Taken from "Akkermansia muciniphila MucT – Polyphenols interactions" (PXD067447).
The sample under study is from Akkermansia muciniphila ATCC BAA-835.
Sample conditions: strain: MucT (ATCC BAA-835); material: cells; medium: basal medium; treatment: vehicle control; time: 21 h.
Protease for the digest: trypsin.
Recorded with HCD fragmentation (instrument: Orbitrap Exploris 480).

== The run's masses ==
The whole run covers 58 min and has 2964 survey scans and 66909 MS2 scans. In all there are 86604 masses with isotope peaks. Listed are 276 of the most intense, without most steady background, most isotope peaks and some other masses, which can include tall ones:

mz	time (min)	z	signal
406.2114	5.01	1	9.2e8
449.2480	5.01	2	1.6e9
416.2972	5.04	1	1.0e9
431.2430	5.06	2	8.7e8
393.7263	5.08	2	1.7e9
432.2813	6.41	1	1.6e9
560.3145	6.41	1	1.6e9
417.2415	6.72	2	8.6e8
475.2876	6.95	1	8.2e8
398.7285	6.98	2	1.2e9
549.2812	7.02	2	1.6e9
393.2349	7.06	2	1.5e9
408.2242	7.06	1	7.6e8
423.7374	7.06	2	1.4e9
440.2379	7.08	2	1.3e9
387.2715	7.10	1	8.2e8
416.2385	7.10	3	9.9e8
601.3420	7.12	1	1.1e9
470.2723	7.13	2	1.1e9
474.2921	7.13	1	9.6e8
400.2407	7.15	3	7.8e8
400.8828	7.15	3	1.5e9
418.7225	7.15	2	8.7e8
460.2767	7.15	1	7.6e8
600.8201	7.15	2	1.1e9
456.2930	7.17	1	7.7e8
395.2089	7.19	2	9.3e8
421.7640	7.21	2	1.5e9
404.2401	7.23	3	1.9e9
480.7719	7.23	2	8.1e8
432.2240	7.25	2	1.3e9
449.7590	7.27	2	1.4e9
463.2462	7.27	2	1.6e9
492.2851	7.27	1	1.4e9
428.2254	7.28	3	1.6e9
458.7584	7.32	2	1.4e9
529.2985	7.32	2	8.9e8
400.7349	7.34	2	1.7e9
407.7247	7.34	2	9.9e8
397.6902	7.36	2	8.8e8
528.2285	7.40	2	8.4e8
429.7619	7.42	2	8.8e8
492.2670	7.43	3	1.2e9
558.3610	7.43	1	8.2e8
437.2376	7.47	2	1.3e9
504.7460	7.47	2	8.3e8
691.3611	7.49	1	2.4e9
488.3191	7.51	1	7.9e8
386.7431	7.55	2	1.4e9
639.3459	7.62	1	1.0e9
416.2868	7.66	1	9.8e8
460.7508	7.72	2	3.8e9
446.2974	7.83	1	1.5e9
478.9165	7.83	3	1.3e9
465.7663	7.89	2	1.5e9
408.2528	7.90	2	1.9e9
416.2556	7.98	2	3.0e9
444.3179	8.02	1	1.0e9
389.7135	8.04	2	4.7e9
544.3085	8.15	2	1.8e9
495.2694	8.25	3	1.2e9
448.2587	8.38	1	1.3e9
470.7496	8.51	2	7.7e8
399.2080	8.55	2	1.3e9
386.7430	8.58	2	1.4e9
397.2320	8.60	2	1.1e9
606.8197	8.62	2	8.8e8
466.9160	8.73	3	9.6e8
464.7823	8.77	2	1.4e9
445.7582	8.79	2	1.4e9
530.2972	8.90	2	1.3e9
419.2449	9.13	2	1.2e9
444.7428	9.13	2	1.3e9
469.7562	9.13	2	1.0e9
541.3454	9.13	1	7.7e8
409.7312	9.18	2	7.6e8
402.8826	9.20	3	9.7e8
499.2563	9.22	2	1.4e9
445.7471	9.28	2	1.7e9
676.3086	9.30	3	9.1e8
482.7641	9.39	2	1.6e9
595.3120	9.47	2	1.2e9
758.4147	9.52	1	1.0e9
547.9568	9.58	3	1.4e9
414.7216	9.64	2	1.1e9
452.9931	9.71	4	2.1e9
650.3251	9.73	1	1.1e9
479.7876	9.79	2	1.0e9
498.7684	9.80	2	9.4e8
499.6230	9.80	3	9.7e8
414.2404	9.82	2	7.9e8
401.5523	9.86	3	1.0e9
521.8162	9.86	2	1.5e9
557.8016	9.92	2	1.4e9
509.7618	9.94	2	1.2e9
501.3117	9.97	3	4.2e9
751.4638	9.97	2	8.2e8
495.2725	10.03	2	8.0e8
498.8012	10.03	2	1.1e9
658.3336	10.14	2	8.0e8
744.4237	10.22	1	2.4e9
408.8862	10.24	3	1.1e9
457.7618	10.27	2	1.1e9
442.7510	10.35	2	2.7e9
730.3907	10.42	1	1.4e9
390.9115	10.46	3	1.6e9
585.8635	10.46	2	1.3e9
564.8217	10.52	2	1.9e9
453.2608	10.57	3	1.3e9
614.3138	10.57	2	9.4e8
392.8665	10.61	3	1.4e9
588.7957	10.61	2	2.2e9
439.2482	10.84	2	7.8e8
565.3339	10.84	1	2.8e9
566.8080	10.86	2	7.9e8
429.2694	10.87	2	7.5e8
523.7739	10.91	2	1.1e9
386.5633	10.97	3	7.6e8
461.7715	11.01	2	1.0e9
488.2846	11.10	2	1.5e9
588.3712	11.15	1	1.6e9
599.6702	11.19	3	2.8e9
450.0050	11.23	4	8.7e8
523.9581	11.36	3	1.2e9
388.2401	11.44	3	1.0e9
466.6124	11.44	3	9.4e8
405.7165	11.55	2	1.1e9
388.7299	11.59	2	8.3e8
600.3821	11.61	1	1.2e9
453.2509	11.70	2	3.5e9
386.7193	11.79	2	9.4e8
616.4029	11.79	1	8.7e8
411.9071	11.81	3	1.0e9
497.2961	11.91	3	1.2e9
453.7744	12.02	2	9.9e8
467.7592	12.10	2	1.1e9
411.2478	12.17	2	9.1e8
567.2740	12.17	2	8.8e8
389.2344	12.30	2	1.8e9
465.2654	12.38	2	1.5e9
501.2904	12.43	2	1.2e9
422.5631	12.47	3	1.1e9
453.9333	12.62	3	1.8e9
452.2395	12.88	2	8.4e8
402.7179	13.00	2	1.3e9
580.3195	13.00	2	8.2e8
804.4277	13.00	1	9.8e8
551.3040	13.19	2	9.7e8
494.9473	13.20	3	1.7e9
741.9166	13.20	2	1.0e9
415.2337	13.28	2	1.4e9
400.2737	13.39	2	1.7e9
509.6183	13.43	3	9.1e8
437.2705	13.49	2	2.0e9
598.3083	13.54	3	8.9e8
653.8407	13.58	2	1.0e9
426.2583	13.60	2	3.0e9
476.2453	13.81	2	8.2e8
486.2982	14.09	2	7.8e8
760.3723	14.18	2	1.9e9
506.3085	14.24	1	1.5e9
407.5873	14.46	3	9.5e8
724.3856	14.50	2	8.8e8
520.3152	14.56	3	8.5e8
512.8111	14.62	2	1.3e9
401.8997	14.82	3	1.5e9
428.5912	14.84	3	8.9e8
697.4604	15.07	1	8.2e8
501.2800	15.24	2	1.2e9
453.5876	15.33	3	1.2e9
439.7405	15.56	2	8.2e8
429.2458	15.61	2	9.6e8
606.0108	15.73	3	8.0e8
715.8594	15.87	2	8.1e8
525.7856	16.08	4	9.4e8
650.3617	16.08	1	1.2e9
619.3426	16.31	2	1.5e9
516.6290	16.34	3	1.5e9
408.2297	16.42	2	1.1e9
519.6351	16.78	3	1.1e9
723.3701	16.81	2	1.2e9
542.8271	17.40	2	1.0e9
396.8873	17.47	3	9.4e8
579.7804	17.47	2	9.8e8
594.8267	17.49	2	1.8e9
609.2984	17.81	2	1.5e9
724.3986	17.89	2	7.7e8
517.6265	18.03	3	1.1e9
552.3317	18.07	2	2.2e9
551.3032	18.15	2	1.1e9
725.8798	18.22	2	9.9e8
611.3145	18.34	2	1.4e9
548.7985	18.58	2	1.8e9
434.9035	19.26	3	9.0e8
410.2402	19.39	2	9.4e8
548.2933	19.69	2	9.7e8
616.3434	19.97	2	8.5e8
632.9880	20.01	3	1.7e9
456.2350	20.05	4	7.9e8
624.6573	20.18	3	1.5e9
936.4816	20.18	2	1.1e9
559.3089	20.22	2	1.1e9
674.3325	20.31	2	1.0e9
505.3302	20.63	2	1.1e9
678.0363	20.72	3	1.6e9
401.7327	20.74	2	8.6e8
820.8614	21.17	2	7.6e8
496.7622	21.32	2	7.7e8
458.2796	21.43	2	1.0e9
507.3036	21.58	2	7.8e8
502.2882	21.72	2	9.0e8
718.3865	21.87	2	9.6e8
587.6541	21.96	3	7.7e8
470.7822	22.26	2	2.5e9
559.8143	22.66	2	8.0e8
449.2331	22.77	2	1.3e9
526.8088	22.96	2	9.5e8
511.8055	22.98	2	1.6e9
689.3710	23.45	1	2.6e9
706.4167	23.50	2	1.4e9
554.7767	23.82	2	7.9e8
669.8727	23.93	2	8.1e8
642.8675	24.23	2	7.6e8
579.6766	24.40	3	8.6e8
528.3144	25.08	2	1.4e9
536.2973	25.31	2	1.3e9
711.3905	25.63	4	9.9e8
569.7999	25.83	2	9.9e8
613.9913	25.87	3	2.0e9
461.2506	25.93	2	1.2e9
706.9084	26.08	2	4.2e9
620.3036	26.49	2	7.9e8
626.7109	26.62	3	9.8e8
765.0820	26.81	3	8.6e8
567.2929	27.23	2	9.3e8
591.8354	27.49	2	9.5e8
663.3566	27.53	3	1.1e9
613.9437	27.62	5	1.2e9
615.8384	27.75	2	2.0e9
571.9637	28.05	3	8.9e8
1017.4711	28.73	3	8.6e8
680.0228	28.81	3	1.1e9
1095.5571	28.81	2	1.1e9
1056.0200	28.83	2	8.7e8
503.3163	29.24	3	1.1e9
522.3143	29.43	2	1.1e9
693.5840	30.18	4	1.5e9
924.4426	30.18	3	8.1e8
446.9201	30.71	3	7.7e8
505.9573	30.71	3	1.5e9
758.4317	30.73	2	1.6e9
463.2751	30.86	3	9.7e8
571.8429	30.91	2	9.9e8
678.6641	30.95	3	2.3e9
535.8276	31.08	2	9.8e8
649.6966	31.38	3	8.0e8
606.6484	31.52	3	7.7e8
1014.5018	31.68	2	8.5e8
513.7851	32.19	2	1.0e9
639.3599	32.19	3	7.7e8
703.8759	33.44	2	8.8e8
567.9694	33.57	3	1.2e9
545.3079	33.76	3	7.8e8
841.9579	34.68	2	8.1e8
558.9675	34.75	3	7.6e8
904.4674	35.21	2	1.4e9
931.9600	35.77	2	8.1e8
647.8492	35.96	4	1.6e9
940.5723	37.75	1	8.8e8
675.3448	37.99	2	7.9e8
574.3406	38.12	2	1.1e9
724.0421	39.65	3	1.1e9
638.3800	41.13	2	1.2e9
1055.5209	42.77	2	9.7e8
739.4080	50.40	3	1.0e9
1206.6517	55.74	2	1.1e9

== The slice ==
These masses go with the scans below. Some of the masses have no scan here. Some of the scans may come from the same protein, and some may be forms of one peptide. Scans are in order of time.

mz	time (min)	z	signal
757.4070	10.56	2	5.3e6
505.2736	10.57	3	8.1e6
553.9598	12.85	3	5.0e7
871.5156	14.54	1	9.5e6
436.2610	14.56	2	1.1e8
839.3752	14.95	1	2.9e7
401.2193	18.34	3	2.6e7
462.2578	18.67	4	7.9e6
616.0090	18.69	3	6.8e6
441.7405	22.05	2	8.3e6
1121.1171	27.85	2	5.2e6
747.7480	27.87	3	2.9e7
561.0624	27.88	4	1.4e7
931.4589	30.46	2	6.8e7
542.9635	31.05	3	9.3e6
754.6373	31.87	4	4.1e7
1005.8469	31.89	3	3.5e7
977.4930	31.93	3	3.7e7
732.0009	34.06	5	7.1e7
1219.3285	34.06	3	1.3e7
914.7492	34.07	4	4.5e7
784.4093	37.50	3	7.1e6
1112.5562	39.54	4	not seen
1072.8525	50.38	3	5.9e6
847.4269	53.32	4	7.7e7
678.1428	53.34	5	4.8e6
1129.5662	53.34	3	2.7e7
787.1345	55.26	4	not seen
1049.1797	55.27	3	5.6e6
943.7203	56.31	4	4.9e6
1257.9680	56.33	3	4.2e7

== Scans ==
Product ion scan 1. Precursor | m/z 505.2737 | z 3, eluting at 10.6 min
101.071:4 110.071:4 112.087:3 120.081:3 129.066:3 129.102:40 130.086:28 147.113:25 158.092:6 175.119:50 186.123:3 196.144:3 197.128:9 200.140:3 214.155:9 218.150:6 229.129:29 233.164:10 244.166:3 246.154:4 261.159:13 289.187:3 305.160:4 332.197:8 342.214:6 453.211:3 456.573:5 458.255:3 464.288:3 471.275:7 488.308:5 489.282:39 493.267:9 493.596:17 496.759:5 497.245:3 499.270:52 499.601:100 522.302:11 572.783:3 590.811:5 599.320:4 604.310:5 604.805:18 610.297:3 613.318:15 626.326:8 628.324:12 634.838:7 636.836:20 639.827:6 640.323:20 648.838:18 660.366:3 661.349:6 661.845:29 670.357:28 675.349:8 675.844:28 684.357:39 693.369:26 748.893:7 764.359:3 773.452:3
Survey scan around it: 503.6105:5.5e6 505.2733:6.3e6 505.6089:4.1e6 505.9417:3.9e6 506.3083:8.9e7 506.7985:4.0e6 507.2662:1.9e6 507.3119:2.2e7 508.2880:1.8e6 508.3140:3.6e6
Annotation: 147.113 = y1 +K, 218.150 = y2 +A, 289.187 = y3 +A, 522.302 = y9²⁺, 636.836 = y11²⁺ +ND, 613.318 = b10²⁺, 648.838 = b11²⁺ +A, 684.357 = b12²⁺ +A, 129.102 = y1-H2O, 130.086 = y1-NH3, 200.140 = y2-H2O, 628.324 = y11-NH3²⁺, 453.211 = b4-H2O, 610.297 = b5-NH3, 305.160 = b5-H2O²⁺, 604.310 = b10-H2O²⁺, 604.805 = b10-NH3²⁺, 639.827 = b11-H2O²⁺, 640.323 = b11-NH3²⁺, 675.349 = b12-H2O²⁺, 675.844 = b12-NH3²⁺, 101.071 = a1, 214.155 = a2, 499.270 = parent-H2O³⁺, 499.601 = parent-NH3³⁺, 112.087 = imm R-NH3
ID: QINDRLAREEAAK
Conf.: high

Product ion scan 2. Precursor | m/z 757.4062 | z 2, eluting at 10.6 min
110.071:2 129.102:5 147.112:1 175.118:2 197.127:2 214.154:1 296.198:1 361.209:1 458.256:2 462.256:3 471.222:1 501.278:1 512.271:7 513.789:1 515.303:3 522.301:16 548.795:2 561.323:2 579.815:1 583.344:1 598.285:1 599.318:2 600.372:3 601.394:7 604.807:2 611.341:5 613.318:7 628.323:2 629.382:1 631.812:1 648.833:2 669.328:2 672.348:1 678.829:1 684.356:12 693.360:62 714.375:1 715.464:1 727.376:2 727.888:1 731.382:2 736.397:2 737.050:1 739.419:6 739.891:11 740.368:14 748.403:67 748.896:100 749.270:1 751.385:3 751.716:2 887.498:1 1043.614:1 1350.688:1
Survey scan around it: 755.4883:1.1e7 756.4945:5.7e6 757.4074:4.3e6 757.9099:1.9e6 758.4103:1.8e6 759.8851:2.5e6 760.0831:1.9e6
The same neutral mass as scan 1, at another charge and at about the same time. Recurring here: that scan's b10²⁺, b11²⁺, b12²⁺, y1 and y9²⁺.
Annotation: 147.112 = y1 +K, 887.498 = y8, 1043.614 = y9 +R, 522.301 = y9²⁺, 579.815 = y10²⁺ +D, 471.222 = b4, 548.795 = b9²⁺, 613.318 = b10²⁺ +E, 648.833 = b11²⁺ +A, 684.356 = b12²⁺ +A, 129.102 = y1-H2O, 513.789 = y9-NH3²⁺, 628.323 = y11-NH3²⁺, 604.807 = b10-NH3²⁺, 1350.688 = b12-NH3, 214.154 = a2, 748.403 = parent-H2O²⁺, 748.896 = parent-NH3²⁺
ID: QINDRLAREEAAK
Conf.: high

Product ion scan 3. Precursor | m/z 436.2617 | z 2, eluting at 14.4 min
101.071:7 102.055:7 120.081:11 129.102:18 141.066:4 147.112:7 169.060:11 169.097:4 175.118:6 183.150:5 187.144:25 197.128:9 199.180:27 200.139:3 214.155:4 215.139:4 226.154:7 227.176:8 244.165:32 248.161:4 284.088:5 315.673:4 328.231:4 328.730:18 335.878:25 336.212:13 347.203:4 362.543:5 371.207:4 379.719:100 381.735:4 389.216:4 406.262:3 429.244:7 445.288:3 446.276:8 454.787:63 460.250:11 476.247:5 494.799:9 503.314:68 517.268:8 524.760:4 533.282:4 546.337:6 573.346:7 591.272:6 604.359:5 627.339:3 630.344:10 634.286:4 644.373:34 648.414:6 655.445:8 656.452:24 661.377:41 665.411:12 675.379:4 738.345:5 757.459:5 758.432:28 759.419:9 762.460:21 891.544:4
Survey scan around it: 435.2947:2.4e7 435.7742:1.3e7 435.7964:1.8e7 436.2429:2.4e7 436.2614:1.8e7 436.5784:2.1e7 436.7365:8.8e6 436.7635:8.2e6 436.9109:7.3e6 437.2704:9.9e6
Annotation: 147.112 = y1 +K, 604.359 = y5, 661.377 = y6 +G, 758.432 = y7 +P, 379.719 = y7²⁺, 129.102 = y1-H2O, 371.207 = y7-NH3²⁺, 183.150 = a2, 120.081 = imm F
ID: LPGFRPGK
Conf.: fairly high
Looks chimeric with: AKQIQFDETAR [z=3] - 175.118 = y1, 200.139 = b2, 347.203 = y3, 476.247 = y4, 591.272 = y5, 738.345 = y6

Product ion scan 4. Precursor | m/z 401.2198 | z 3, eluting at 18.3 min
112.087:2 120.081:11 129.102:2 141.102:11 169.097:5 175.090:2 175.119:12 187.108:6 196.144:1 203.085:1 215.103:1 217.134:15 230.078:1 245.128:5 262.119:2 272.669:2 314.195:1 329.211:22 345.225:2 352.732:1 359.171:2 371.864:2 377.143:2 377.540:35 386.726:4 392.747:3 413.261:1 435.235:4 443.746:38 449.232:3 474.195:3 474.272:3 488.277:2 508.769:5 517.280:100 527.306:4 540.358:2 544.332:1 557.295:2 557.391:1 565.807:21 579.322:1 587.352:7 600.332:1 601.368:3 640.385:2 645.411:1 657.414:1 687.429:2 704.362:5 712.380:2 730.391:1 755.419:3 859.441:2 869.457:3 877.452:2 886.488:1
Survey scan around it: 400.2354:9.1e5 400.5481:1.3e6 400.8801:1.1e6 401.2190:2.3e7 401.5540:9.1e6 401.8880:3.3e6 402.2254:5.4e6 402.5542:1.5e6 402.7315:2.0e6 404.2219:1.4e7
Annotation: 175.119 = y1 +R, 544.332 = y4 +NVR, 272.669 = y4²⁺, 657.414 = y5 +L, 329.211 = y5²⁺, 386.726 = y6²⁺ +D, 886.488 = y7 +N, 443.746 = y7²⁺, 517.280 = y8²⁺ +F, 565.807 = y9²⁺ +P, 377.540 = y9³⁺, 169.097 = b2 +AP, 314.195 = y2-NH3, 413.261 = y3-NH3, 527.306 = y4-NH3, 640.385 = y5-NH3, 755.419 = y6-NH3, 869.457 = y7-NH3, 435.235 = y7-NH3²⁺, 508.769 = y8-NH3²⁺, 557.295 = y9-NH3²⁺, 141.102 = a2, 217.134 = int(PF-CO), 230.078 = int(ND), 245.128 = int(PF), 262.119 = int(FN), 359.171 = int(PFN), 377.143 = int(FND), 474.195 = int(PFND), 112.087 = imm R-NH3, 120.081 = imm F
ID: APFNDLNVRR
Conf.: high

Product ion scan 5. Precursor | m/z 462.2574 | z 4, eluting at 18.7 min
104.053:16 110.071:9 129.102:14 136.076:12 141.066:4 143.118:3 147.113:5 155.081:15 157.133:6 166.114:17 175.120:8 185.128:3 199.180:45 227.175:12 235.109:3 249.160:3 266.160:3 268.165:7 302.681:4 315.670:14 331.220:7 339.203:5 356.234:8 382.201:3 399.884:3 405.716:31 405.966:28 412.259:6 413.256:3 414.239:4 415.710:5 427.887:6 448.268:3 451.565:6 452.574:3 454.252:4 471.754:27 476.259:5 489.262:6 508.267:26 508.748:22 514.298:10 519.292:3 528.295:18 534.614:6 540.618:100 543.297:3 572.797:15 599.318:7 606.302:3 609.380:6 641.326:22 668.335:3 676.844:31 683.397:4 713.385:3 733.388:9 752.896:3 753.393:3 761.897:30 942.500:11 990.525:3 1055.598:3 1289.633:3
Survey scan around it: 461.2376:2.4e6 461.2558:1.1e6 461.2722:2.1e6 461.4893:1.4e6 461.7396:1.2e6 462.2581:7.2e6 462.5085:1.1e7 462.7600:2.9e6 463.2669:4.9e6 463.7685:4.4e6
Annotation: 175.120 = y1 +R, 331.220 = y2 +R, 166.114 = y2²⁺, 543.297 = y4 +PD, 315.670 = y5²⁺ +S, 415.710 = y7²⁺ +AE, 508.748 = y8²⁺ +W, 572.797 = y9²⁺ +K, 382.201 = y9³⁺, 641.326 = y10²⁺ +H, 427.887 = y10³⁺, 676.844 = y11²⁺ +A, 451.565 = y11³⁺, 733.388 = y12²⁺ +I, 489.262 = y12³⁺, 761.897 = y13²⁺ +G, 508.267 = y13³⁺, 540.618 = y14³⁺ +P, 405.716 = y14⁴⁺, 227.175 = b2 +II, 668.335 = y11-NH3²⁺, 752.896 = y13-H2O²⁺, 199.180 = a2, 155.081 = int(PG), 157.133 = int(IA-CO), 185.128 = int(IA), 266.160 = int(HK), 268.165 = int(IPG), 339.203 = int(PGIA), 476.259 = int(PGIAH), 110.071 = imm H, 405.966 = y14⁴⁺ iso1, 753.393 = y13-H2O²⁺ iso1
ID: IIPGIAHKWAESPDRR
Conf.: high

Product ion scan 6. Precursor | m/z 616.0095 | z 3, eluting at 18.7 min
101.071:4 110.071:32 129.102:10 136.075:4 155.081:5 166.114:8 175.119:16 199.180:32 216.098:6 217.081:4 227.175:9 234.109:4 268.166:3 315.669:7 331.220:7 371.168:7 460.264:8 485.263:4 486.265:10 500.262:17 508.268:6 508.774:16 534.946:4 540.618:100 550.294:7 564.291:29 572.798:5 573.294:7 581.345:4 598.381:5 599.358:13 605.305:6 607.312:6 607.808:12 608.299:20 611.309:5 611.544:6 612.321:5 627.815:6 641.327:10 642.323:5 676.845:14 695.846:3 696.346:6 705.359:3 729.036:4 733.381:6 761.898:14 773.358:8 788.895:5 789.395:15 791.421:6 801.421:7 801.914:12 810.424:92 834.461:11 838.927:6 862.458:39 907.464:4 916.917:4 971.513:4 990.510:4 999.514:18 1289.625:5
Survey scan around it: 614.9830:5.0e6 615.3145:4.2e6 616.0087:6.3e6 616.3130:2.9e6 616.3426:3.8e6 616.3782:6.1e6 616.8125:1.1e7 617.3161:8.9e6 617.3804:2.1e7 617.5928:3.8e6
The same neutral mass as scan 5, at another charge and at about the same time. Recurring here: that scan's y5²⁺, y9²⁺, y10²⁺, y11²⁺, y12²⁺, y13²⁺, y13³⁺ and y14³⁺.
Annotation: 175.119 = y1 +R, 331.220 = y2 +R, 166.114 = y2²⁺, 315.669 = y5²⁺ +SPD, 572.798 = y9²⁺, 641.327 = y10²⁺ +H, 676.845 = y11²⁺ +A, 733.381 = y12²⁺ +I, 761.898 = y13²⁺ +G, 508.268 = y13³⁺, 810.424 = y14²⁺ +P, 540.618 = y14³⁺, 227.175 = b2 +II, 612.321 = y5-H2O, 801.421 = y14-H2O²⁺, 801.914 = y14-NH3²⁺, 199.180 = a2, 268.166 = int(IPG), 110.071 = imm H, 573.294 = y9²⁺ iso1
ID: IIPGIAHKWAESPDRR
Conf.: high
Looks chimeric with: GRFVPFSAHQS [z=2] - 234.109 = y2, 371.168 = y3, 460.264 = b4, 773.358 = y7, 791.421 = b7, 862.458 = b8, 999.514 = b9

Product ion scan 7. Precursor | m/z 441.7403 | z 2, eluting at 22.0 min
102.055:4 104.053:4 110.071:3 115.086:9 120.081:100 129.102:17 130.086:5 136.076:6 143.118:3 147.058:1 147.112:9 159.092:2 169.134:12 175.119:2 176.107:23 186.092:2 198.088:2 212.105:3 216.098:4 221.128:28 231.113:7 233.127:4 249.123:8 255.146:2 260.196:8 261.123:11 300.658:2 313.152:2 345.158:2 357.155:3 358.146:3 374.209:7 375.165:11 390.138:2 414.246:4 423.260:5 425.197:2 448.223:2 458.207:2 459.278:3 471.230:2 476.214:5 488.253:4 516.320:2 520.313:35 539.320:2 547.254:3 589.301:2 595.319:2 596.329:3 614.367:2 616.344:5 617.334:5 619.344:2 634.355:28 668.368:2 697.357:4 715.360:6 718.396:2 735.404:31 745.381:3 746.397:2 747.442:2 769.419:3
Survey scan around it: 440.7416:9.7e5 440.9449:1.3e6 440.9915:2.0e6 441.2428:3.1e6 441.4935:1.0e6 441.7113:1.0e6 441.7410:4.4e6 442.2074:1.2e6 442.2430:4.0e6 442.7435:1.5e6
Annotation: 147.112 = y1 +K, 260.196 = y2 +I, 423.260 = y3 +Y, 520.313 = y4 +P, 634.355 = y5 +N, 735.404 = y6 +T, 249.123 = b2 +FT, 129.102 = y1-H2O, 130.086 = y1-NH3, 617.334 = y5-NH3, 231.113 = b2-H2O, 345.158 = b3-H2O, 221.128 = a2, 198.088 = int(TN-H2O), 212.105 = int(NP), 216.098 = int(TN), 233.127 = int(PY-CO), 261.123 = int(PY), 313.152 = int(TNP), 374.209 = int(PYI), 375.165 = int(NPY), 476.214 = int(TNPY), 488.253 = int(NPYI), 120.081 = imm F, 136.076 = imm Y
ID: FTNPYIK
Conf.: high

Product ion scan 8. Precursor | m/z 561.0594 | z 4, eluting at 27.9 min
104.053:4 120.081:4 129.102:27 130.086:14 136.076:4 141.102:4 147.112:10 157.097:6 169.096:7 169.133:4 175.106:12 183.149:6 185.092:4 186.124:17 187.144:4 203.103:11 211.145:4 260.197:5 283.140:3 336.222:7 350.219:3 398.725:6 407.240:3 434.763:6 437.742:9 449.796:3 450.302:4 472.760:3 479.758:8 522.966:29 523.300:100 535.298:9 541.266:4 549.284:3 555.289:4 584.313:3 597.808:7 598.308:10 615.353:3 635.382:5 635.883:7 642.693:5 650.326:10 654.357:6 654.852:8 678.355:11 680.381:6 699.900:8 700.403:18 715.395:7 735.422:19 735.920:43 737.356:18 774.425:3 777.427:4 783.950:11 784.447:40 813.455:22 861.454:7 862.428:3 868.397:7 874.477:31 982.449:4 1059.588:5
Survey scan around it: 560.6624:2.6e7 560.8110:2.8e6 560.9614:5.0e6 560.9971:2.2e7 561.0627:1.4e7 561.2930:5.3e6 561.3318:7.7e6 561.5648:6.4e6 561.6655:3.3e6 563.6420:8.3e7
Annotation: 678.355 = y6, 777.427 = y7 +V, 874.477 = y8 +P, 437.742 = y8²⁺, 1059.588 = y10 +GK, 615.353 = y12²⁺ +AV, 715.395 = y14²⁺ +AE, 813.455 = y16²⁺ +PV, 680.381 = y20³⁺, 203.103 = b2 +TT, 185.092 = b2-H2O, 175.106 = a2, 120.081 = imm F
ID: TTLDGKPVAEAVGKPVGFLEGR
Conf.: fairly high
Looks chimeric with: KRGPFLNMSDFVNR [z=3] - 535.298 = y4, 650.326 = y5, 737.356 = y6, 868.397 = y7

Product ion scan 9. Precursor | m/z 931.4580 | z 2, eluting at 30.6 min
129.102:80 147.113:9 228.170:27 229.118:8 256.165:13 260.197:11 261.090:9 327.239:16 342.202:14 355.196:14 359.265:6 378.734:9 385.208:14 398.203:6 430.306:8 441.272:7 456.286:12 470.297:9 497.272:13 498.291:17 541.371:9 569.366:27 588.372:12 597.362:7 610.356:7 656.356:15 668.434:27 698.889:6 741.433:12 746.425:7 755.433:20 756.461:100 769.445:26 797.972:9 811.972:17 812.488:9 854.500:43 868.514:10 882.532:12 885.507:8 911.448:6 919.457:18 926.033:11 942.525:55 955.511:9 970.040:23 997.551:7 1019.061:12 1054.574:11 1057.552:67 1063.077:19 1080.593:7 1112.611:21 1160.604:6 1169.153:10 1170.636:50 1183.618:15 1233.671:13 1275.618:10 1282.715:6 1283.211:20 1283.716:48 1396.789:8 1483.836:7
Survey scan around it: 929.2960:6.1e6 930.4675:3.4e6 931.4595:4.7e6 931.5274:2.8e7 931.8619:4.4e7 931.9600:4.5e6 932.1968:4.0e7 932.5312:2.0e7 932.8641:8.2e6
Annotation: 147.113 = y1 +K, 260.197 = y2 +L, 919.457 = y8, 1160.604 = y10 +IQ, 1275.618 = y11 +D, 261.090 = b2 +ME, 129.102 = y1-H2O
ID: MEINVDIQPDC(pam)TATLK
Conf.: very low

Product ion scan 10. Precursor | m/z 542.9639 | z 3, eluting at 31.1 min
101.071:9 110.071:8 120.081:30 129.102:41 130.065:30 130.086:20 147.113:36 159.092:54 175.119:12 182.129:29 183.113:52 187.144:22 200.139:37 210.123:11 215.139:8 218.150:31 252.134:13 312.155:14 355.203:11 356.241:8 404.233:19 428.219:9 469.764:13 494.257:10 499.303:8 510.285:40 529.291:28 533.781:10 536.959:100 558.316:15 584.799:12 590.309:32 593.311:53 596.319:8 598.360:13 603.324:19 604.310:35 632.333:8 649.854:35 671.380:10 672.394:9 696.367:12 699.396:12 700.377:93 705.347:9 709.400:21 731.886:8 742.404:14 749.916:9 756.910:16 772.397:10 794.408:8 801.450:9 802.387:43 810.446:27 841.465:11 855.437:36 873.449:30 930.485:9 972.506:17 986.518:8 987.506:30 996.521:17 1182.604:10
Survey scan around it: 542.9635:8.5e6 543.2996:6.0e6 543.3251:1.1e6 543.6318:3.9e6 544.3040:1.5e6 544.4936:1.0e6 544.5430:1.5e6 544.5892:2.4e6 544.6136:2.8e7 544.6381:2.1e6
Annotation: 147.113 = y1 +K, 218.150 = y2 +A, 404.233 = y3 +W, 590.309 = y4 +W, 802.387 = y6 +PD, 593.311 = y9²⁺ +QRV, 649.854 = y10²⁺ +L, 700.377 = y11²⁺ +T, 749.916 = y12²⁺ +V, 129.102 = y1-H2O, 130.086 = y1-NH3, 584.799 = y9-NH3²⁺, 210.123 = b2-H2O, 312.155 = b3-NH3, 709.400 = b6-NH3, 355.203 = b6-NH3²⁺, 510.285 = b9-H2O²⁺, 603.324 = b10-H2O²⁺, 696.367 = b11-H2O²⁺, 731.886 = b12-H2O²⁺, 101.071 = a1, 200.139 = a2, 536.959 = parent-H2O³⁺, 187.144 = int(TL-CO), 215.139 = int(TL), 159.092 = imm W
ID: QVTLQRVPDWWAK
Conf.: high

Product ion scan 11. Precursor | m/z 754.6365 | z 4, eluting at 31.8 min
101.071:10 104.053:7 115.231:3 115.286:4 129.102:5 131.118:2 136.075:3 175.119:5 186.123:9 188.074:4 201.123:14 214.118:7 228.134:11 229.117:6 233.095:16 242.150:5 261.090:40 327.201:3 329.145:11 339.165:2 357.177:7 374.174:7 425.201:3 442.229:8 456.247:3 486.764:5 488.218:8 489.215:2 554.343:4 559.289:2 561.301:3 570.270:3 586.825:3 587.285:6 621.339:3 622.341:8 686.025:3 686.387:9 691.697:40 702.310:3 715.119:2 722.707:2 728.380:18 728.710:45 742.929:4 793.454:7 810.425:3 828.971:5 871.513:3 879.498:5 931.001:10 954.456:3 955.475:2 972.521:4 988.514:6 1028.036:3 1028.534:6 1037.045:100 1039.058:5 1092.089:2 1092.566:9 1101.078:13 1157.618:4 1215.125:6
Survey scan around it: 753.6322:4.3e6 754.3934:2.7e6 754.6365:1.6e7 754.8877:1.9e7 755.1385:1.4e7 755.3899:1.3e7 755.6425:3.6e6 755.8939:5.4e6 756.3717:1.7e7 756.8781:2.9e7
Annotation: 175.119 = y1 +R, 972.521 = y9, 486.764 = y9²⁺, 586.825 = y11²⁺ +SI, 622.341 = y12²⁺ +A, 686.387 = y13²⁺ +K, 742.929 = y14²⁺ +L, 793.454 = y15²⁺ +T, 828.971 = y16²⁺ +A, 879.498 = y17²⁺ +T, 931.001 = y18²⁺ +C, 988.514 = y19²⁺ +D, 1037.045 = y20²⁺ +P, 691.697 = y20³⁺, 1101.078 = y21²⁺ +Q, 1157.618 = y22²⁺ +I, 1215.125 = y23²⁺ +D, 810.425 = y23³⁺, 261.090 = b2 +ME, 374.174 = b3 +I, 488.218 = b4 +N, 587.285 = b5 +V, 702.310 = b6 +D, 1028.036 = y20-H2O²⁺, 1028.534 = y20-NH3²⁺, 1092.566 = y21-NH3²⁺, 233.095 = a2, 559.289 = a5, 186.123 = int(NV-CO), 201.123 = int(SI), 214.118 = int(NV), 228.134 = int(IN), 229.117 = int(DI), 242.150 = int(IQ), 327.201 = int(INV), 329.145 = int(NVD), 339.165 = int(EIN-H2O), 357.177 = int(EIN), 442.229 = int(INVD), 456.247 = int(EINV), 101.071 = imm Q, 104.053 = imm M
ID: MEINVDIQPDCTATLKASIPAETTAARR
Conf.: high

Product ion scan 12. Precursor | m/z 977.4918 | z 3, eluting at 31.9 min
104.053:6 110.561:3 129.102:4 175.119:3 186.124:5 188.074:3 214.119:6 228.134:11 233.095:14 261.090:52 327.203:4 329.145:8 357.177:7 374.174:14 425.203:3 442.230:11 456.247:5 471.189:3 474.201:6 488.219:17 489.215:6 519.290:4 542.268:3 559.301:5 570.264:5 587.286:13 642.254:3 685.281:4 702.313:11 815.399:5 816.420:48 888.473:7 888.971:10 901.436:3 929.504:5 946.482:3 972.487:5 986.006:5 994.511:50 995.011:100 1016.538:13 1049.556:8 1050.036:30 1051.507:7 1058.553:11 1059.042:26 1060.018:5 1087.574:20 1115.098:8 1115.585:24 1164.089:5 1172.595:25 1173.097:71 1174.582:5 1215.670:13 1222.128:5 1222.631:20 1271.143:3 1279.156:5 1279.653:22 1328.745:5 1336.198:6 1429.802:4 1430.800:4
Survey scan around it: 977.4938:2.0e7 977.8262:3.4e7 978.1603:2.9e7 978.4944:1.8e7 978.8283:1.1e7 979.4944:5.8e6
Compared with scan 11, the neutral mass is about 85.06 Da lighter. Shared peaks include that scan's b2, b3, b4, b5, b6 and y1. Shifted by that mass, divided by the ion's charge: scan 11's y18²⁺ to 888.473 (y17²⁺ here), y20²⁺ to 994.511 (y19²⁺ here), y23²⁺ to 1172.595 (y22²⁺ here).
Annotation: 175.119 = y1 +R, 519.290 = y5, 816.420 = y8 +PAE, 929.504 = y9 +I, 1016.538 = y10 +S, 1087.574 = y11 +A, 1215.670 = y12 +K, 1328.745 = y13 +L, 1429.802 = y14 +T, 888.473 = y17²⁺ +C(pam)TA, 994.511 = y19²⁺ +PD, 1172.595 = y22²⁺ +DIQ, 1222.128 = y23²⁺ +V, 1279.156 = y24²⁺ +N, 261.090 = b2 +ME, 374.174 = b3 +I, 488.219 = b4 +N, 587.286 = b5 +V, 702.313 = b6 +D, 815.399 = b7 +I, 456.247 = y9-H2O²⁺, 1050.036 = y20-NH3²⁺, 1164.089 = y22-NH3²⁺, 471.189 = b4-NH3, 570.264 = b5-NH3, 685.281 = b6-NH3, 233.095 = a2, 186.124 = int(NV-CO), 214.119 = int(NV), 228.134 = int(IN), 327.203 = int(INV), 329.145 = int(NVD), 357.177 = int(EIN), 442.230 = int(INVD), 104.053 = imm M, 888.971 = y17²⁺ iso1, 995.011 = y19²⁺ iso1, 1430.800 = y14 iso1
ID: MEINVDIQPDC(pam)TATLKASIPAETTAAR
Conf.: medium

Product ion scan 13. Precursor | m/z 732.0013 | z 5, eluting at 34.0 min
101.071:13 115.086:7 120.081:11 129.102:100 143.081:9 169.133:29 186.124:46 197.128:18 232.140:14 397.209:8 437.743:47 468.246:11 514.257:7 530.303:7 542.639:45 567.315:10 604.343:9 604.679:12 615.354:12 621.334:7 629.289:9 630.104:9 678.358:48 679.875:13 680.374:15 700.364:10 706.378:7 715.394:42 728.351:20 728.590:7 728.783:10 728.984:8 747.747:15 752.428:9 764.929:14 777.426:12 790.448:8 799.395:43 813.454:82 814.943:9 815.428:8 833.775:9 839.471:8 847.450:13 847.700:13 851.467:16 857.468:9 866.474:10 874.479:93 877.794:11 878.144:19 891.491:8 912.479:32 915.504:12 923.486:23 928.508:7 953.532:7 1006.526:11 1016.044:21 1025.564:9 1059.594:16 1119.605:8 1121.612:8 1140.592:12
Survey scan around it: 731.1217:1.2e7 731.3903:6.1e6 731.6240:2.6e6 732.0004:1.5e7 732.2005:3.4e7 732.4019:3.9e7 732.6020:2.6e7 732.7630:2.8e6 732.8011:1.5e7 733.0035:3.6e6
Relative to scan 8, the neutral mass is about 1414.76 Da heavier. The peaks in common include scan 8's y6, y7, y8, y8²⁺, y10, y12²⁺, y14²⁺ and y16²⁺.
Annotation: 232.140 = y2 +GR, 621.334 = y5 +FLE, 678.358 = y6 +G, 777.426 = y7 +V, 874.479 = y8 +P, 437.743 = y8²⁺, 1059.594 = y10 +GK, 530.303 = y10²⁺, 615.354 = y12²⁺ +AV, 679.875 = y13²⁺ +E, 715.394 = y14²⁺ +A, 764.929 = y15²⁺ +V, 813.454 = y16²⁺ +P, 542.639 = y16³⁺, 604.343 = y18³⁺ +GK, 747.747 = y22³⁺, 790.448 = y23³⁺ +K, 839.471 = y24³⁺ +F, 915.504 = y26³⁺ +ID, 143.081 = b2 +AA, 629.289 = b6, 728.351 = b7 +V, 799.395 = b8 +A, 912.479 = b9 +I, 1025.564 = b10 +I, 1140.592 = b11 +D, 923.486 = b17²⁺, 1016.044 = b19²⁺ +GK, 866.474 = b25³⁺, 115.086 = a2, 700.364 = a7, 728.590 = parent-NH3⁵⁺, 169.133 = int(PV-CO), 186.124 = int(GK), 197.128 = int(PV), 397.209 = int(PVAE), 468.246 = int(PVAEA), 567.315 = int(PVAEAV), 101.071 = imm Q, 120.081 = imm F, 604.679 = y18³⁺ iso1, 680.374 = y13²⁺ iso1
ID: AAQKDDVAIIDFKTTLDGKPVAEAVGKPVGFLEGR
Conf.: high

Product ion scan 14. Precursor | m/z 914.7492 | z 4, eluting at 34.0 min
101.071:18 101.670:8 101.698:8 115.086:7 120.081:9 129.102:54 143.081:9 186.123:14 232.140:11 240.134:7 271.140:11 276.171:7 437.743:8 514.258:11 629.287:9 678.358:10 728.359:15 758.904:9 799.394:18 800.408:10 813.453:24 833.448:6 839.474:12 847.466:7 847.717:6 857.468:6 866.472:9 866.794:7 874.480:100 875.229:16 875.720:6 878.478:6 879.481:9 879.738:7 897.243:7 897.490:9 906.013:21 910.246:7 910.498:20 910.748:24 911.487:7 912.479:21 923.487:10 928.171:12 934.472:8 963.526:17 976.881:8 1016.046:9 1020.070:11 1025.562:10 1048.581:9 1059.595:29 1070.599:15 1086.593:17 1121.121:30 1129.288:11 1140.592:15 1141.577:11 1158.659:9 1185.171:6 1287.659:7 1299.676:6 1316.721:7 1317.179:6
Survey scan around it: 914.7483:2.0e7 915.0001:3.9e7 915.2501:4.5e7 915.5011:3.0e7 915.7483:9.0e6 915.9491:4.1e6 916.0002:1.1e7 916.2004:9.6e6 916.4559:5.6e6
Same neutral mass as scan 13, at another charge and at about the same time. Recurring here: scan 13's b25³⁺, y2, y6, y8, y8²⁺, y10, y16²⁺ and y24³⁺.
Annotation: 232.140 = y2 +GR, 678.358 = y6, 874.480 = y8 +PV, 437.743 = y8²⁺, 1059.595 = y10 +GK, 1158.659 = y11 +V, 813.453 = y16²⁺, 906.013 = y18²⁺ +GK, 963.526 = y19²⁺ +D, 1020.070 = y20²⁺ +L, 1070.599 = y21²⁺ +T, 1121.121 = y22²⁺ +T, 1185.171 = y23²⁺ +K, 839.474 = y24³⁺ +F, 976.881 = y28³⁺, 1086.593 = y31³⁺ +DDV, 1129.288 = y32³⁺ +K, 143.081 = b2 +AA, 271.140 = b3 +Q, 514.258 = b5 +KD, 629.287 = b6 +D, 728.359 = b7 +V, 799.394 = b8 +A, 912.479 = b9 +I, 1025.562 = b10 +I, 1140.592 = b11 +D, 1287.659 = b12 +F, 758.904 = b14²⁺ +KT, 923.487 = b17²⁺ +TLD, 1016.046 = b19²⁺ +GK, 833.448 = b24³⁺, 866.472 = b25³⁺ +V, 928.171 = b27³⁺ +GK, 897.490 = y18-NH3²⁺, 115.086 = a2, 910.246 = parent-H2O⁴⁺, 910.498 = parent-NH3⁴⁺, 186.123 = int(GK), 276.171 = int(FK), 101.071 = imm Q, 120.081 = imm F, 910.748 = parent-NH3⁴⁺ iso1
ID: AAQKDDVAIIDFKTTLDGKPVAEAVGKPVGFLEGR
Conf.: high

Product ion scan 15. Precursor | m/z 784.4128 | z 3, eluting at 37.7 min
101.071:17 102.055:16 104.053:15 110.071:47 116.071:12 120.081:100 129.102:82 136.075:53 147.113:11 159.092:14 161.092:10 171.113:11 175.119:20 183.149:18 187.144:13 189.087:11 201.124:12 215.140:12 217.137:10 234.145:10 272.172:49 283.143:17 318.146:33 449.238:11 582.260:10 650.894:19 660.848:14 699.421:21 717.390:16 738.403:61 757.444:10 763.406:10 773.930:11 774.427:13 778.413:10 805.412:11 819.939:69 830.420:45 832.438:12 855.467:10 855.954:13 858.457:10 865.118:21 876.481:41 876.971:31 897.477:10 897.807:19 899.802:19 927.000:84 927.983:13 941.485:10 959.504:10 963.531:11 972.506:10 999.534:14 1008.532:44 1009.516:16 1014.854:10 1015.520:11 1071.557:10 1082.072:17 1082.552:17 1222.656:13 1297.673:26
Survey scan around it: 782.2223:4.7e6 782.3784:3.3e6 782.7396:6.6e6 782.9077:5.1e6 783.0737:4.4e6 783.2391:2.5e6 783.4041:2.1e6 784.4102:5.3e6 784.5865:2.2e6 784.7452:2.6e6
Annotation: 147.113 = y1 +K, 234.145 = y2 +S, 449.238 = y4 +NT, 1222.656 = y11, 738.403 = y13²⁺ +PR, 819.939 = y14²⁺ +Y, 876.481 = y15²⁺ +I, 927.000 = y16²⁺ +T, 1008.532 = y17²⁺ +Y, 1082.072 = y18²⁺ +F, 189.087 = b2 +ST, 129.102 = y1-H2O, 159.092 = y3-H2O²⁺, 999.534 = y17-H2O²⁺, 318.146 = b3-H2O, 582.260 = b5-H2O, 161.092 = a2, 778.413 = parent-H2O³⁺, 187.144 = int(TI-CO), 215.140 = int(TI), 120.081 = imm F, 136.075 = imm Y
ID: STFYTIYPRPPYGVFLNTSK
Conf.: fairly high

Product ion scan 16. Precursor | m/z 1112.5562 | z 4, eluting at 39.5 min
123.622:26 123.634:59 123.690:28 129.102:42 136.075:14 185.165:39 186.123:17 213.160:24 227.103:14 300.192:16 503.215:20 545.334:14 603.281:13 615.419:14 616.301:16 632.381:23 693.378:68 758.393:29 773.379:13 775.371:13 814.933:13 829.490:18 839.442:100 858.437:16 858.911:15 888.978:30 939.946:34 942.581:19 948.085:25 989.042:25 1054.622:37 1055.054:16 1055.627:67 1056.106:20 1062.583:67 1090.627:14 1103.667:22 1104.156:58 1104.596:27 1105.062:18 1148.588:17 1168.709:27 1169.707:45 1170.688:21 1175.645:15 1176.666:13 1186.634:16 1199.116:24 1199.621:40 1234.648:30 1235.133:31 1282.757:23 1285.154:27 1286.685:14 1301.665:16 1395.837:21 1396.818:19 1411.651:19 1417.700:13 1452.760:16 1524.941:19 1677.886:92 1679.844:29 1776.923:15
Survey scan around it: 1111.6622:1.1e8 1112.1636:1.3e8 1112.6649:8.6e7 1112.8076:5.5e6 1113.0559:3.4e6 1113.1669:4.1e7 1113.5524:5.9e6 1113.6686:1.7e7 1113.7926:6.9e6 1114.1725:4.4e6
Annotation: 545.334 = y5, 1062.583 = y9, 1175.645 = y10 +L, 1677.886 = y14, 839.442 = y14²⁺, 1776.923 = y15 +V, 888.978 = y15²⁺, 989.042 = y17²⁺ +TV, 1105.062 = y19²⁺ +TM, 1148.588 = y20²⁺ +S, 1199.116 = y21²⁺ +T, 1234.648 = y22²⁺ +A, 1285.154 = y23²⁺ +T, 213.160 = b2 +VL, 300.192 = b3 +S, 632.381 = b6 +FGK, 1186.634 = b11, 1301.665 = b12 +D, 939.946 = b17²⁺, 129.102 = y1-H2O, 1286.685 = y11-H2O, 185.165 = a2, 503.215 = int(PEFE), 616.301 = int(PEFEL), 136.075 = imm Y, 1199.621 = y21²⁺ iso1
ID: VLSFGKPEQSLDDQGNYTATSTMTVVPEFELPEYKGIEVK
Conf.: fairly high

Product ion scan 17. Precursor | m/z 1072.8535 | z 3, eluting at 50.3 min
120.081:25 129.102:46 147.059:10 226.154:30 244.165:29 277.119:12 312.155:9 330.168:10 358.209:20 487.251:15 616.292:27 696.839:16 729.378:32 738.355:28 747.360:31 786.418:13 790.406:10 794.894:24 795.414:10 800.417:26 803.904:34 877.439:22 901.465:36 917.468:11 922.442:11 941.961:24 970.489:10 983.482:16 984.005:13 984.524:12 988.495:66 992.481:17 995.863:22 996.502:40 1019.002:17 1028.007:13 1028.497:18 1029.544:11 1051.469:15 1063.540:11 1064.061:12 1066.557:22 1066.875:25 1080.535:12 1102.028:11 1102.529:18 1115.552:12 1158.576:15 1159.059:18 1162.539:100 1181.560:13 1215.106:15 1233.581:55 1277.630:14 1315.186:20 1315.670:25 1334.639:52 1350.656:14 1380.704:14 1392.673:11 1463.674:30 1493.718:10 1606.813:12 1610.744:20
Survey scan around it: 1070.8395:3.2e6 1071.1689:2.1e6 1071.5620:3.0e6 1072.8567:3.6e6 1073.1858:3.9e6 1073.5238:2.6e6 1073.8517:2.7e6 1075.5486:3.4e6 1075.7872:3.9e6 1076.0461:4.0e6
Annotation: 244.165 = y2 +PK, 358.209 = y3 +N, 487.251 = y4 +E, 616.292 = y5 +E, 729.378 = y6 +L, 800.417 = y7 +A, 901.465 = y8 +T, 988.495 = y9 +S, 1162.539 = y10 +C(pam), 1233.581 = y11 +A, 1334.639 = y12 +T, 1463.674 = y13 +E, 1610.744 = y14 +F, 922.442 = b7, 1051.469 = b8 +E, 1277.630 = b10 +LL, 1392.673 = b11 +D, 696.839 = b11²⁺, 1493.718 = b12 +T, 747.360 = b12²⁺, 1606.813 = b13 +L, 803.904 = b13²⁺, 877.439 = b14²⁺ +F, 941.961 = b15²⁺ +E, 992.481 = b16²⁺ +T, 1028.007 = b17²⁺ +A, 129.102 = y1-H2O, 226.154 = y2-H2O, 970.489 = y9-H2O, 738.355 = b12-H2O²⁺, 794.894 = b13-H2O²⁺, 983.482 = b16-H2O²⁺, 1019.002 = b17-H2O²⁺, 277.119 = int(FE), 312.155 = int(LDT-H2O), 330.168 = int(LDT), 120.081 = imm F
ID: FKKEMEEELLDTLFETAC(pam)STALEENPK
Conf.: fairly high

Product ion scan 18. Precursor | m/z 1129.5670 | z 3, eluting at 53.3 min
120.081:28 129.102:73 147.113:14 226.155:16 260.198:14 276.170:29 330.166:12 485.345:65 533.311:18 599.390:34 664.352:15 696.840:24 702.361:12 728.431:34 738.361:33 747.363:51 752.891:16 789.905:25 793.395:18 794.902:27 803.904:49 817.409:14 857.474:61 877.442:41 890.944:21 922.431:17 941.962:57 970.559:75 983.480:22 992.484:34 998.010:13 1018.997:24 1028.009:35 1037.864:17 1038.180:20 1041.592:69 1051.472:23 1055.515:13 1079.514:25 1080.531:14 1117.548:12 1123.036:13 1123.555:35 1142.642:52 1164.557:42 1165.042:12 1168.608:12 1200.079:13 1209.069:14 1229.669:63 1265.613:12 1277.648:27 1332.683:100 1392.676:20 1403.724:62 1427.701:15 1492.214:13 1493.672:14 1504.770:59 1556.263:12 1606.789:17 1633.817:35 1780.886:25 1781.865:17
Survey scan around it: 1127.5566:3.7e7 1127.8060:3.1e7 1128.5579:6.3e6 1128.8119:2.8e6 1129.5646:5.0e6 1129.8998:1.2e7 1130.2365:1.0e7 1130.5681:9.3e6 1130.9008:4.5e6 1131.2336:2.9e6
Against scan 17, the neutral mass is about 170.14 Da heavier. The peaks in common include scan 17's b11²⁺, b12²⁺, b13, b13²⁺, b14²⁺, b15²⁺, b16²⁺ and b17²⁺. Moved by the same mass: scan 17's y7 to 970.559 (y8 here), y10 to 1332.683 (y12 here), y11 to 1403.724 (y13 here), y12 to 1504.770 (y14 here), y13 to 1633.817 (y15 here).
Annotation: 147.113 = y1 +K, 260.198 = y2 +L, 485.345 = y4 +PK, 599.390 = y5 +N, 728.431 = y6 +E, 857.474 = y7 +E, 970.559 = y8 +L, 1041.592 = y9 +A, 1142.642 = y10 +T, 1229.669 = y11 +S, 1332.683 = y12 +C, 1403.724 = y13 +A, 702.361 = y13²⁺, 1504.770 = y14 +T, 752.891 = y14²⁺, 1633.817 = y15 +E, 817.409 = y15²⁺, 1780.886 = y16 +F, 890.944 = y16²⁺, 998.010 = y18²⁺ +TL, 1055.515 = y19²⁺ +D, 1168.608 = y21²⁺ +LL, 1427.701 = y25²⁺, 1492.214 = y26²⁺ +E, 1556.263 = y27²⁺ +K, 276.170 = b2 +FK, 533.311 = b4 +KE, 664.352 = b5 +M, 793.395 = b6 +E, 922.431 = b7 +E, 1051.472 = b8 +E, 1164.557 = b9 +L, 1277.648 = b10 +L, 1392.676 = b11 +D, 696.840 = b11²⁺, 747.363 = b12²⁺ +T, 1606.789 = b13 +L, 803.904 = b13²⁺, 877.442 = b14²⁺ +F, 941.962 = b15²⁺ +E, 992.484 = b16²⁺ +T, 1028.009 = b17²⁺ +A, 1079.514 = b18²⁺ +C, 1123.036 = b19²⁺ +S, 1209.069 = b21²⁺ +TA, 1265.613 = b22²⁺ +L, 129.102 = y1-H2O, 738.361 = b12-H2O²⁺, 794.902 = b13-H2O²⁺, 983.480 = b16-H2O²⁺, 1018.997 = b17-H2O²⁺, 1165.042 = b20-NH3²⁺, 1200.079 = b21-H2O²⁺, 1123.555 = parent-H2O³⁺, 226.155 = int(PK), 330.166 = int(LDT), 120.081 = imm F
ID: FKKEMEEELLDTLFETACSTALEENPKLK
Conf.: high

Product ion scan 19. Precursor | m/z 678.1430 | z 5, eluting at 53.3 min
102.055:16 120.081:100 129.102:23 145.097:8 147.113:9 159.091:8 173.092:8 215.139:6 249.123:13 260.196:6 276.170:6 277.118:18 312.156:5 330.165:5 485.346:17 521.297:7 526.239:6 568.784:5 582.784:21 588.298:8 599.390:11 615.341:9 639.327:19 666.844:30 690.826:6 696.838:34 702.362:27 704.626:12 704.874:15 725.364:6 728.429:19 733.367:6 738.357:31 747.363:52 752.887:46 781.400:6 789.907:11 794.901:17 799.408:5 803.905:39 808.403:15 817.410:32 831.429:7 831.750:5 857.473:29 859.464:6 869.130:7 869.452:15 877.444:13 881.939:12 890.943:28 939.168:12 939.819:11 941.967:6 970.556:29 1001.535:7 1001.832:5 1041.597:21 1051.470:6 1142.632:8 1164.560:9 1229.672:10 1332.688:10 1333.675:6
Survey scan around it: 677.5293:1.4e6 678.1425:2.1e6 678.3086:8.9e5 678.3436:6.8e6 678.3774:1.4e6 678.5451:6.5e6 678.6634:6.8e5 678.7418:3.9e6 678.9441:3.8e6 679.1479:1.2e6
Same neutral mass as scan 18, at another charge and at about the same time. Shared peaks include scan 18's y9, y10, y11, y12, y13²⁺, y14²⁺, y15²⁺ and y16²⁺.
Annotation: 147.113 = y1 +K, 260.196 = y2 +L, 485.346 = y4 +PK, 599.390 = y5 +N, 728.429 = y6 +E, 857.473 = y7 +E, 970.556 = y8 +L, 1041.597 = y9 +A, 521.297 = y9²⁺, 1142.632 = y10 +T, 1229.672 = y11 +S, 615.341 = y11²⁺, 1332.688 = y12 +C, 666.844 = y12²⁺, 702.362 = y13²⁺ +A, 752.887 = y14²⁺ +T, 817.410 = y15²⁺ +E, 890.943 = y16²⁺ +F, 276.170 = b2 +FK, 1051.470 = b8, 526.239 = b8²⁺, 1164.560 = b9 +L, 582.784 = b9²⁺, 639.327 = b10²⁺ +L, 696.838 = b11²⁺ +D, 747.363 = b12²⁺ +T, 803.905 = b13²⁺ +L, 877.444 = b14²⁺ +F, 941.967 = b15²⁺ +E, 129.102 = y1-H2O, 808.403 = y15-H2O²⁺, 881.939 = y16-H2O²⁺, 738.357 = b12-H2O²⁺, 794.901 = b13-H2O²⁺, 145.097 = int(TA-CO), 173.092 = int(TA), 215.139 = int(TL), 249.123 = int(FE-CO), 277.118 = int(FE), 312.156 = int(LDT-H2O), 330.165 = int(LDT), 102.055 = imm E, 120.081 = imm F
ID: FKKEMEEELLDTLFETACSTALEENPKLK
Conf.: high

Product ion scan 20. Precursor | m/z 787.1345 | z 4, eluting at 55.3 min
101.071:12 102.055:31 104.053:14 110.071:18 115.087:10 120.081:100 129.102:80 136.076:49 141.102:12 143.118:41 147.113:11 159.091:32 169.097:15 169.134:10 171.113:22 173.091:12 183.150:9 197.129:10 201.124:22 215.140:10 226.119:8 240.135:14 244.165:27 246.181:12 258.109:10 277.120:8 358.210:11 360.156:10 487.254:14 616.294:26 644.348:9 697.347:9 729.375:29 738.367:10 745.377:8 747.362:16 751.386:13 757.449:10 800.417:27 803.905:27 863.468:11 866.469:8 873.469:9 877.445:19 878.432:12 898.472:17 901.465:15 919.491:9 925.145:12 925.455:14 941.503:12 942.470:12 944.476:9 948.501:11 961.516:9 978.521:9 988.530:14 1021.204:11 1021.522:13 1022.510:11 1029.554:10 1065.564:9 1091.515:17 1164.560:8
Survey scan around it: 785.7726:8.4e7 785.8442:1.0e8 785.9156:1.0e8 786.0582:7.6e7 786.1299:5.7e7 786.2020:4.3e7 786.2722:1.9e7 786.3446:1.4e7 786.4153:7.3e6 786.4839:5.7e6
Compared with scan 17, the neutral mass is about 71.03 Da lighter. Shared peaks include that scan's b14²⁺, y2, y3, y4, y5, y6, y7 and y8. Moved by the same mass: scan 17's y10 to 1091.515.
Annotation: 147.113 = y1 +K, 244.165 = y2 +P, 358.210 = y3 +N, 487.254 = y4 +E, 616.294 = y5 +E, 729.375 = y6 +L, 800.417 = y7 +A, 901.465 = y8 +T, 1091.515 = y10 +CS, 1164.560 = b9, 747.362 = b12²⁺ +LDT, 803.905 = b13²⁺ +L, 877.445 = b14²⁺ +F, 129.102 = y1-H2O, 738.367 = b12-H2O²⁺, 102.055 = imm E, 104.053 = imm M, 120.081 = imm F
ID: FKKEMEEELLDTLFETACSTALEENPK
Conf.: fairly high

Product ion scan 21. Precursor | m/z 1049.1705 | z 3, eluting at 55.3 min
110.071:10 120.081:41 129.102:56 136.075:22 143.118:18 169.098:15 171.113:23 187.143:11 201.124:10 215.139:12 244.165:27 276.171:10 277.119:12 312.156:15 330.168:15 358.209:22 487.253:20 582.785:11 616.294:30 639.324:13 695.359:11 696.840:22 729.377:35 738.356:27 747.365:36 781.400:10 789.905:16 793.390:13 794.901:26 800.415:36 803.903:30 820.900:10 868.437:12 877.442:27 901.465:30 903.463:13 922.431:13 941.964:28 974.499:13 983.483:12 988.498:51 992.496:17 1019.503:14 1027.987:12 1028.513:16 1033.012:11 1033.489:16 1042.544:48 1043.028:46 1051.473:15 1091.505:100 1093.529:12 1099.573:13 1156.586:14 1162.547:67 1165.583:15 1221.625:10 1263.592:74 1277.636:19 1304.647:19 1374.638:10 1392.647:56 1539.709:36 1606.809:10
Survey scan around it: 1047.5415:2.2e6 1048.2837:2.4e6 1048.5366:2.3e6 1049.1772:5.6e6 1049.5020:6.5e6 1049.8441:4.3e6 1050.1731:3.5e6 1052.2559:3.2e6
Same neutral mass as scan 20, at another charge and at about the same time. The peaks in common include scan 20's y2, y3, y4, y5, y6, y7, y8 and y10.
Annotation: 244.165 = y2 +PK, 358.209 = y3 +N, 487.253 = y4 +E, 616.294 = y5 +E, 729.377 = y6 +L, 800.415 = y7 +A, 901.465 = y8 +T, 988.498 = y9 +S, 1091.505 = y10 +C, 1162.547 = y11 +A, 1263.592 = y12 +T, 1539.709 = y14 +FE, 276.171 = b2 +FK, 793.390 = b6, 922.431 = b7 +E, 1051.473 = b8 +E, 582.785 = b9²⁺ +L, 1277.636 = b10 +L, 639.324 = b10²⁺, 696.840 = b11²⁺ +D, 747.365 = b12²⁺ +T, 1606.809 = b13 +L, 803.903 = b13²⁺, 877.442 = b14²⁺ +F, 941.964 = b15²⁺ +E, 992.496 = b16²⁺ +T, 129.102 = y1-H2O, 738.356 = b12-H2O²⁺, 794.901 = b13-H2O²⁺, 868.437 = b14-H2O²⁺, 983.483 = b16-H2O²⁺, 1019.503 = b17-NH3²⁺, 187.143 = int(TL-CO), 215.139 = int(TL), 277.119 = int(FE), 312.156 = int(LDT-H2O), 330.168 = int(LDT), 120.081 = imm F
ID: FKKEMEEELLDTLFETACSTALEENPK
Conf.: high

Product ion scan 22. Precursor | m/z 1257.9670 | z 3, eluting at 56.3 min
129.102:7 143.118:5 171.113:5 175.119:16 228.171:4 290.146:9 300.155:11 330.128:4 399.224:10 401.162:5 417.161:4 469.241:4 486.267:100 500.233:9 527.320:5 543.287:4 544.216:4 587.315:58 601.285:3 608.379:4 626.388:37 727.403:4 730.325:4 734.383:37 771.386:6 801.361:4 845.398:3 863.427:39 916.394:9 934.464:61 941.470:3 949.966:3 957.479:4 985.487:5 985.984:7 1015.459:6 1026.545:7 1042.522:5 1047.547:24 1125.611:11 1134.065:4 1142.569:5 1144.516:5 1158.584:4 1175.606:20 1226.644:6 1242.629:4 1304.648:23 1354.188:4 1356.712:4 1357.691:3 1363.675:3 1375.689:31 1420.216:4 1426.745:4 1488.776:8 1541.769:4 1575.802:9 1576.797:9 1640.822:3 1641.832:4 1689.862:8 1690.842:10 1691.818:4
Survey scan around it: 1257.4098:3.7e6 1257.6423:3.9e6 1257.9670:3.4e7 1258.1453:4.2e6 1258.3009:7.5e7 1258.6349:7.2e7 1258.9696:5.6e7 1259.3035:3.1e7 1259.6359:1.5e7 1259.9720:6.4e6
Annotation: 175.119 = y1 +R, 290.146 = y2 +D, 486.267 = y4 +PV, 587.315 = y5 +T, 734.383 = y6 +F, 863.427 = y7 +E, 934.464 = y8 +A, 1047.547 = y9 +I, 1175.606 = y10 +Q, 1304.648 = y11 +E, 1375.689 = y12 +A, 1488.776 = y13 +L, 1575.802 = y14 +S, 171.113 = b2 +GI, 300.155 = b3 +E, 399.224 = b4 +V, 527.320 = b5 +K, 626.388 = b6 +V, 1026.545 = b10, 1125.611 = b11 +V, 1426.745 = b14 +TEA, 1541.769 = b15 +D, 771.386 = b15²⁺, 949.966 = b18²⁺ +VEE, 985.487 = b19²⁺ +A, 1142.569 = b22²⁺ +LNS, 469.241 = y4-NH3, 1158.584 = y10-NH3, 608.379 = b6-H2O, 143.118 = a2, 228.171 = int(VK), 330.128 = int(EEA), 417.161 = int(TEAD), 500.233 = int(PSSEV), 601.285 = int(PSSEVT), 985.984 = b19²⁺ iso1, 1576.797 = y14 iso1
ID: GIEVKVPSSEVTEADVEEALNSLAEQIAEFTPVDR
Conf.: high

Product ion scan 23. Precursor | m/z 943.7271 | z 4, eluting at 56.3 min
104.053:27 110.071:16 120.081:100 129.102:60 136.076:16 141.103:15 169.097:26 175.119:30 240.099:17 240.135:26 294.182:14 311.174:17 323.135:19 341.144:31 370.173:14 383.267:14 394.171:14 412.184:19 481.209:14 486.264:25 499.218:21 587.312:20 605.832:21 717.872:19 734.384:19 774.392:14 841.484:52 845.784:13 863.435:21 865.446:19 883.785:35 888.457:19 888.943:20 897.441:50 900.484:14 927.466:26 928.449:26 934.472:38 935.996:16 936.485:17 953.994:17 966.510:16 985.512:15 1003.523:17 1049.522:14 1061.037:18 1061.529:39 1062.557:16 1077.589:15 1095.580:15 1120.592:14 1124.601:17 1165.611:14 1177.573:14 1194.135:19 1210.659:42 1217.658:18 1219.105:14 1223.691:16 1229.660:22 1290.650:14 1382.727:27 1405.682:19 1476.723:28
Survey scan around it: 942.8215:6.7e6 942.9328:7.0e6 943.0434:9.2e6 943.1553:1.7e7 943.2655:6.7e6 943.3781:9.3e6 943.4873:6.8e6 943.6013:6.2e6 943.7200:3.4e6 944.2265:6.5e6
Same neutral mass as scan 22, in a different charge state and at about the same time. The peaks in common include that scan's y1, y4, y5, y6, y7 and y8.
Annotation: 175.119 = y1 +R, 486.264 = y4 +PVD, 587.312 = y5 +T, 734.384 = y6 +F, 863.435 = y7 +E, 934.472 = y8 +A, 1290.650 = b25-NH3²⁺, 120.081 = imm F
ID: GIEVKVPSSEVTEADVEEALNSLAEQIAEFTPVDR
Conf.: low

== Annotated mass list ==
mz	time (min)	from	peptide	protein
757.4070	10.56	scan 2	QINDRLAREEAAK	Extracellular solute-binding protein family 5 (B2UN56)
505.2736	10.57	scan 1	QINDRLAREEAAK	Extracellular solute-binding protein family 5 (B2UN56)
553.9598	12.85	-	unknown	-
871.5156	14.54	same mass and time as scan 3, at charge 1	LPGFRPGK	tig
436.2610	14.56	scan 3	LPGFRPGK	tig
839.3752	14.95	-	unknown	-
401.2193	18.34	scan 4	APFNDLNVRR	Extracellular solute-binding protein family 5 (B2UN56)
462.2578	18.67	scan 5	IIPGIAHKWAESPDRR	Extracellular solute-binding protein family 5 (B2UN56)
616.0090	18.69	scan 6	IIPGIAHKWAESPDRR	Extracellular solute-binding protein family 5 (B2UN56)
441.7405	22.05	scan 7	FTNPYIK	Extracellular solute-binding protein family 5 (B2UN56)
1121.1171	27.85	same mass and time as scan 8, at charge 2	TTLDGKPVAEAVGKPVGFLEGR	tig
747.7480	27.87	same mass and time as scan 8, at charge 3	TTLDGKPVAEAVGKPVGFLEGR	tig
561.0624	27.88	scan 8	TTLDGKPVAEAVGKPVGFLEGR	tig
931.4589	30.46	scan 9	MEINVDIQPDC(pam)TATLK (only a guess)	tig, if the peptide is right
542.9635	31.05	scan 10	QVTLQRVPDWWAK	Extracellular solute-binding protein family 5 (B2UN56)
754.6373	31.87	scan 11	MEINVDIQPDCTATLKASIPAETTAARR	tig
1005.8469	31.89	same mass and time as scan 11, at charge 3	MEINVDIQPDCTATLKASIPAETTAARR	tig
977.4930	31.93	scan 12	MEINVDIQPDC(pam)TATLKASIPAETTAAR (uncertain)	tig, if the peptide is right
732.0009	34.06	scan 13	AAQKDDVAIIDFKTTLDGKPVAEAVGKPVGFLEGR	tig
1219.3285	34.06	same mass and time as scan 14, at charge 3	AAQKDDVAIIDFKTTLDGKPVAEAVGKPVGFLEGR	tig
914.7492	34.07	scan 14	AAQKDDVAIIDFKTTLDGKPVAEAVGKPVGFLEGR	tig
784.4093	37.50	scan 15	STFYTIYPRPPYGVFLNTSK	Extracellular solute-binding protein family 5 (B2UN56)
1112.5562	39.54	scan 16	VLSFGKPEQSLDDQGNYTATSTMTVVPEFELPEYKGIEVK	tig
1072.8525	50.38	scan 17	FKKEMEEELLDTLFETAC(pam)STALEENPK	tig
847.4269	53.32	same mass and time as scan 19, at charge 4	FKKEMEEELLDTLFETACSTALEENPKLK	tig
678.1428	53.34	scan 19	FKKEMEEELLDTLFETACSTALEENPKLK	tig
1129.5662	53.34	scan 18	FKKEMEEELLDTLFETACSTALEENPKLK	tig
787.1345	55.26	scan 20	FKKEMEEELLDTLFETACSTALEENPK	tig
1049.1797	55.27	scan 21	FKKEMEEELLDTLFETACSTALEENPK	tig
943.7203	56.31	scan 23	GIEVKVPSSEVTEADVEEALNSLAEQIAEFTPVDR (uncertain)	tig, if the peptide is right
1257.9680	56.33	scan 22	GIEVKVPSSEVTEADVEEALNSLAEQIAEFTPVDR	tig

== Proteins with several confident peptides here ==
- Scans 1, 2, 4, 5, 6, 7, 10 and 15: 6 peptides of Extracellular solute-binding protein family 5 (Amuc_1853, B2UN56). These scans cover residues 46-58, 184-199, 318-330, 392-421 and 454-460 of its 734 residues.
- Scans 3, 8, 11, 13, 14, 16, 17, 18, 19, 20, 21 and 22: 8 peptides of Trigger factor (tig, B2UQZ3). These scans cover residues 1-28, 41-48 and 58-191 of its 436 residues. Scans 9, 12 and 23 may belong here too.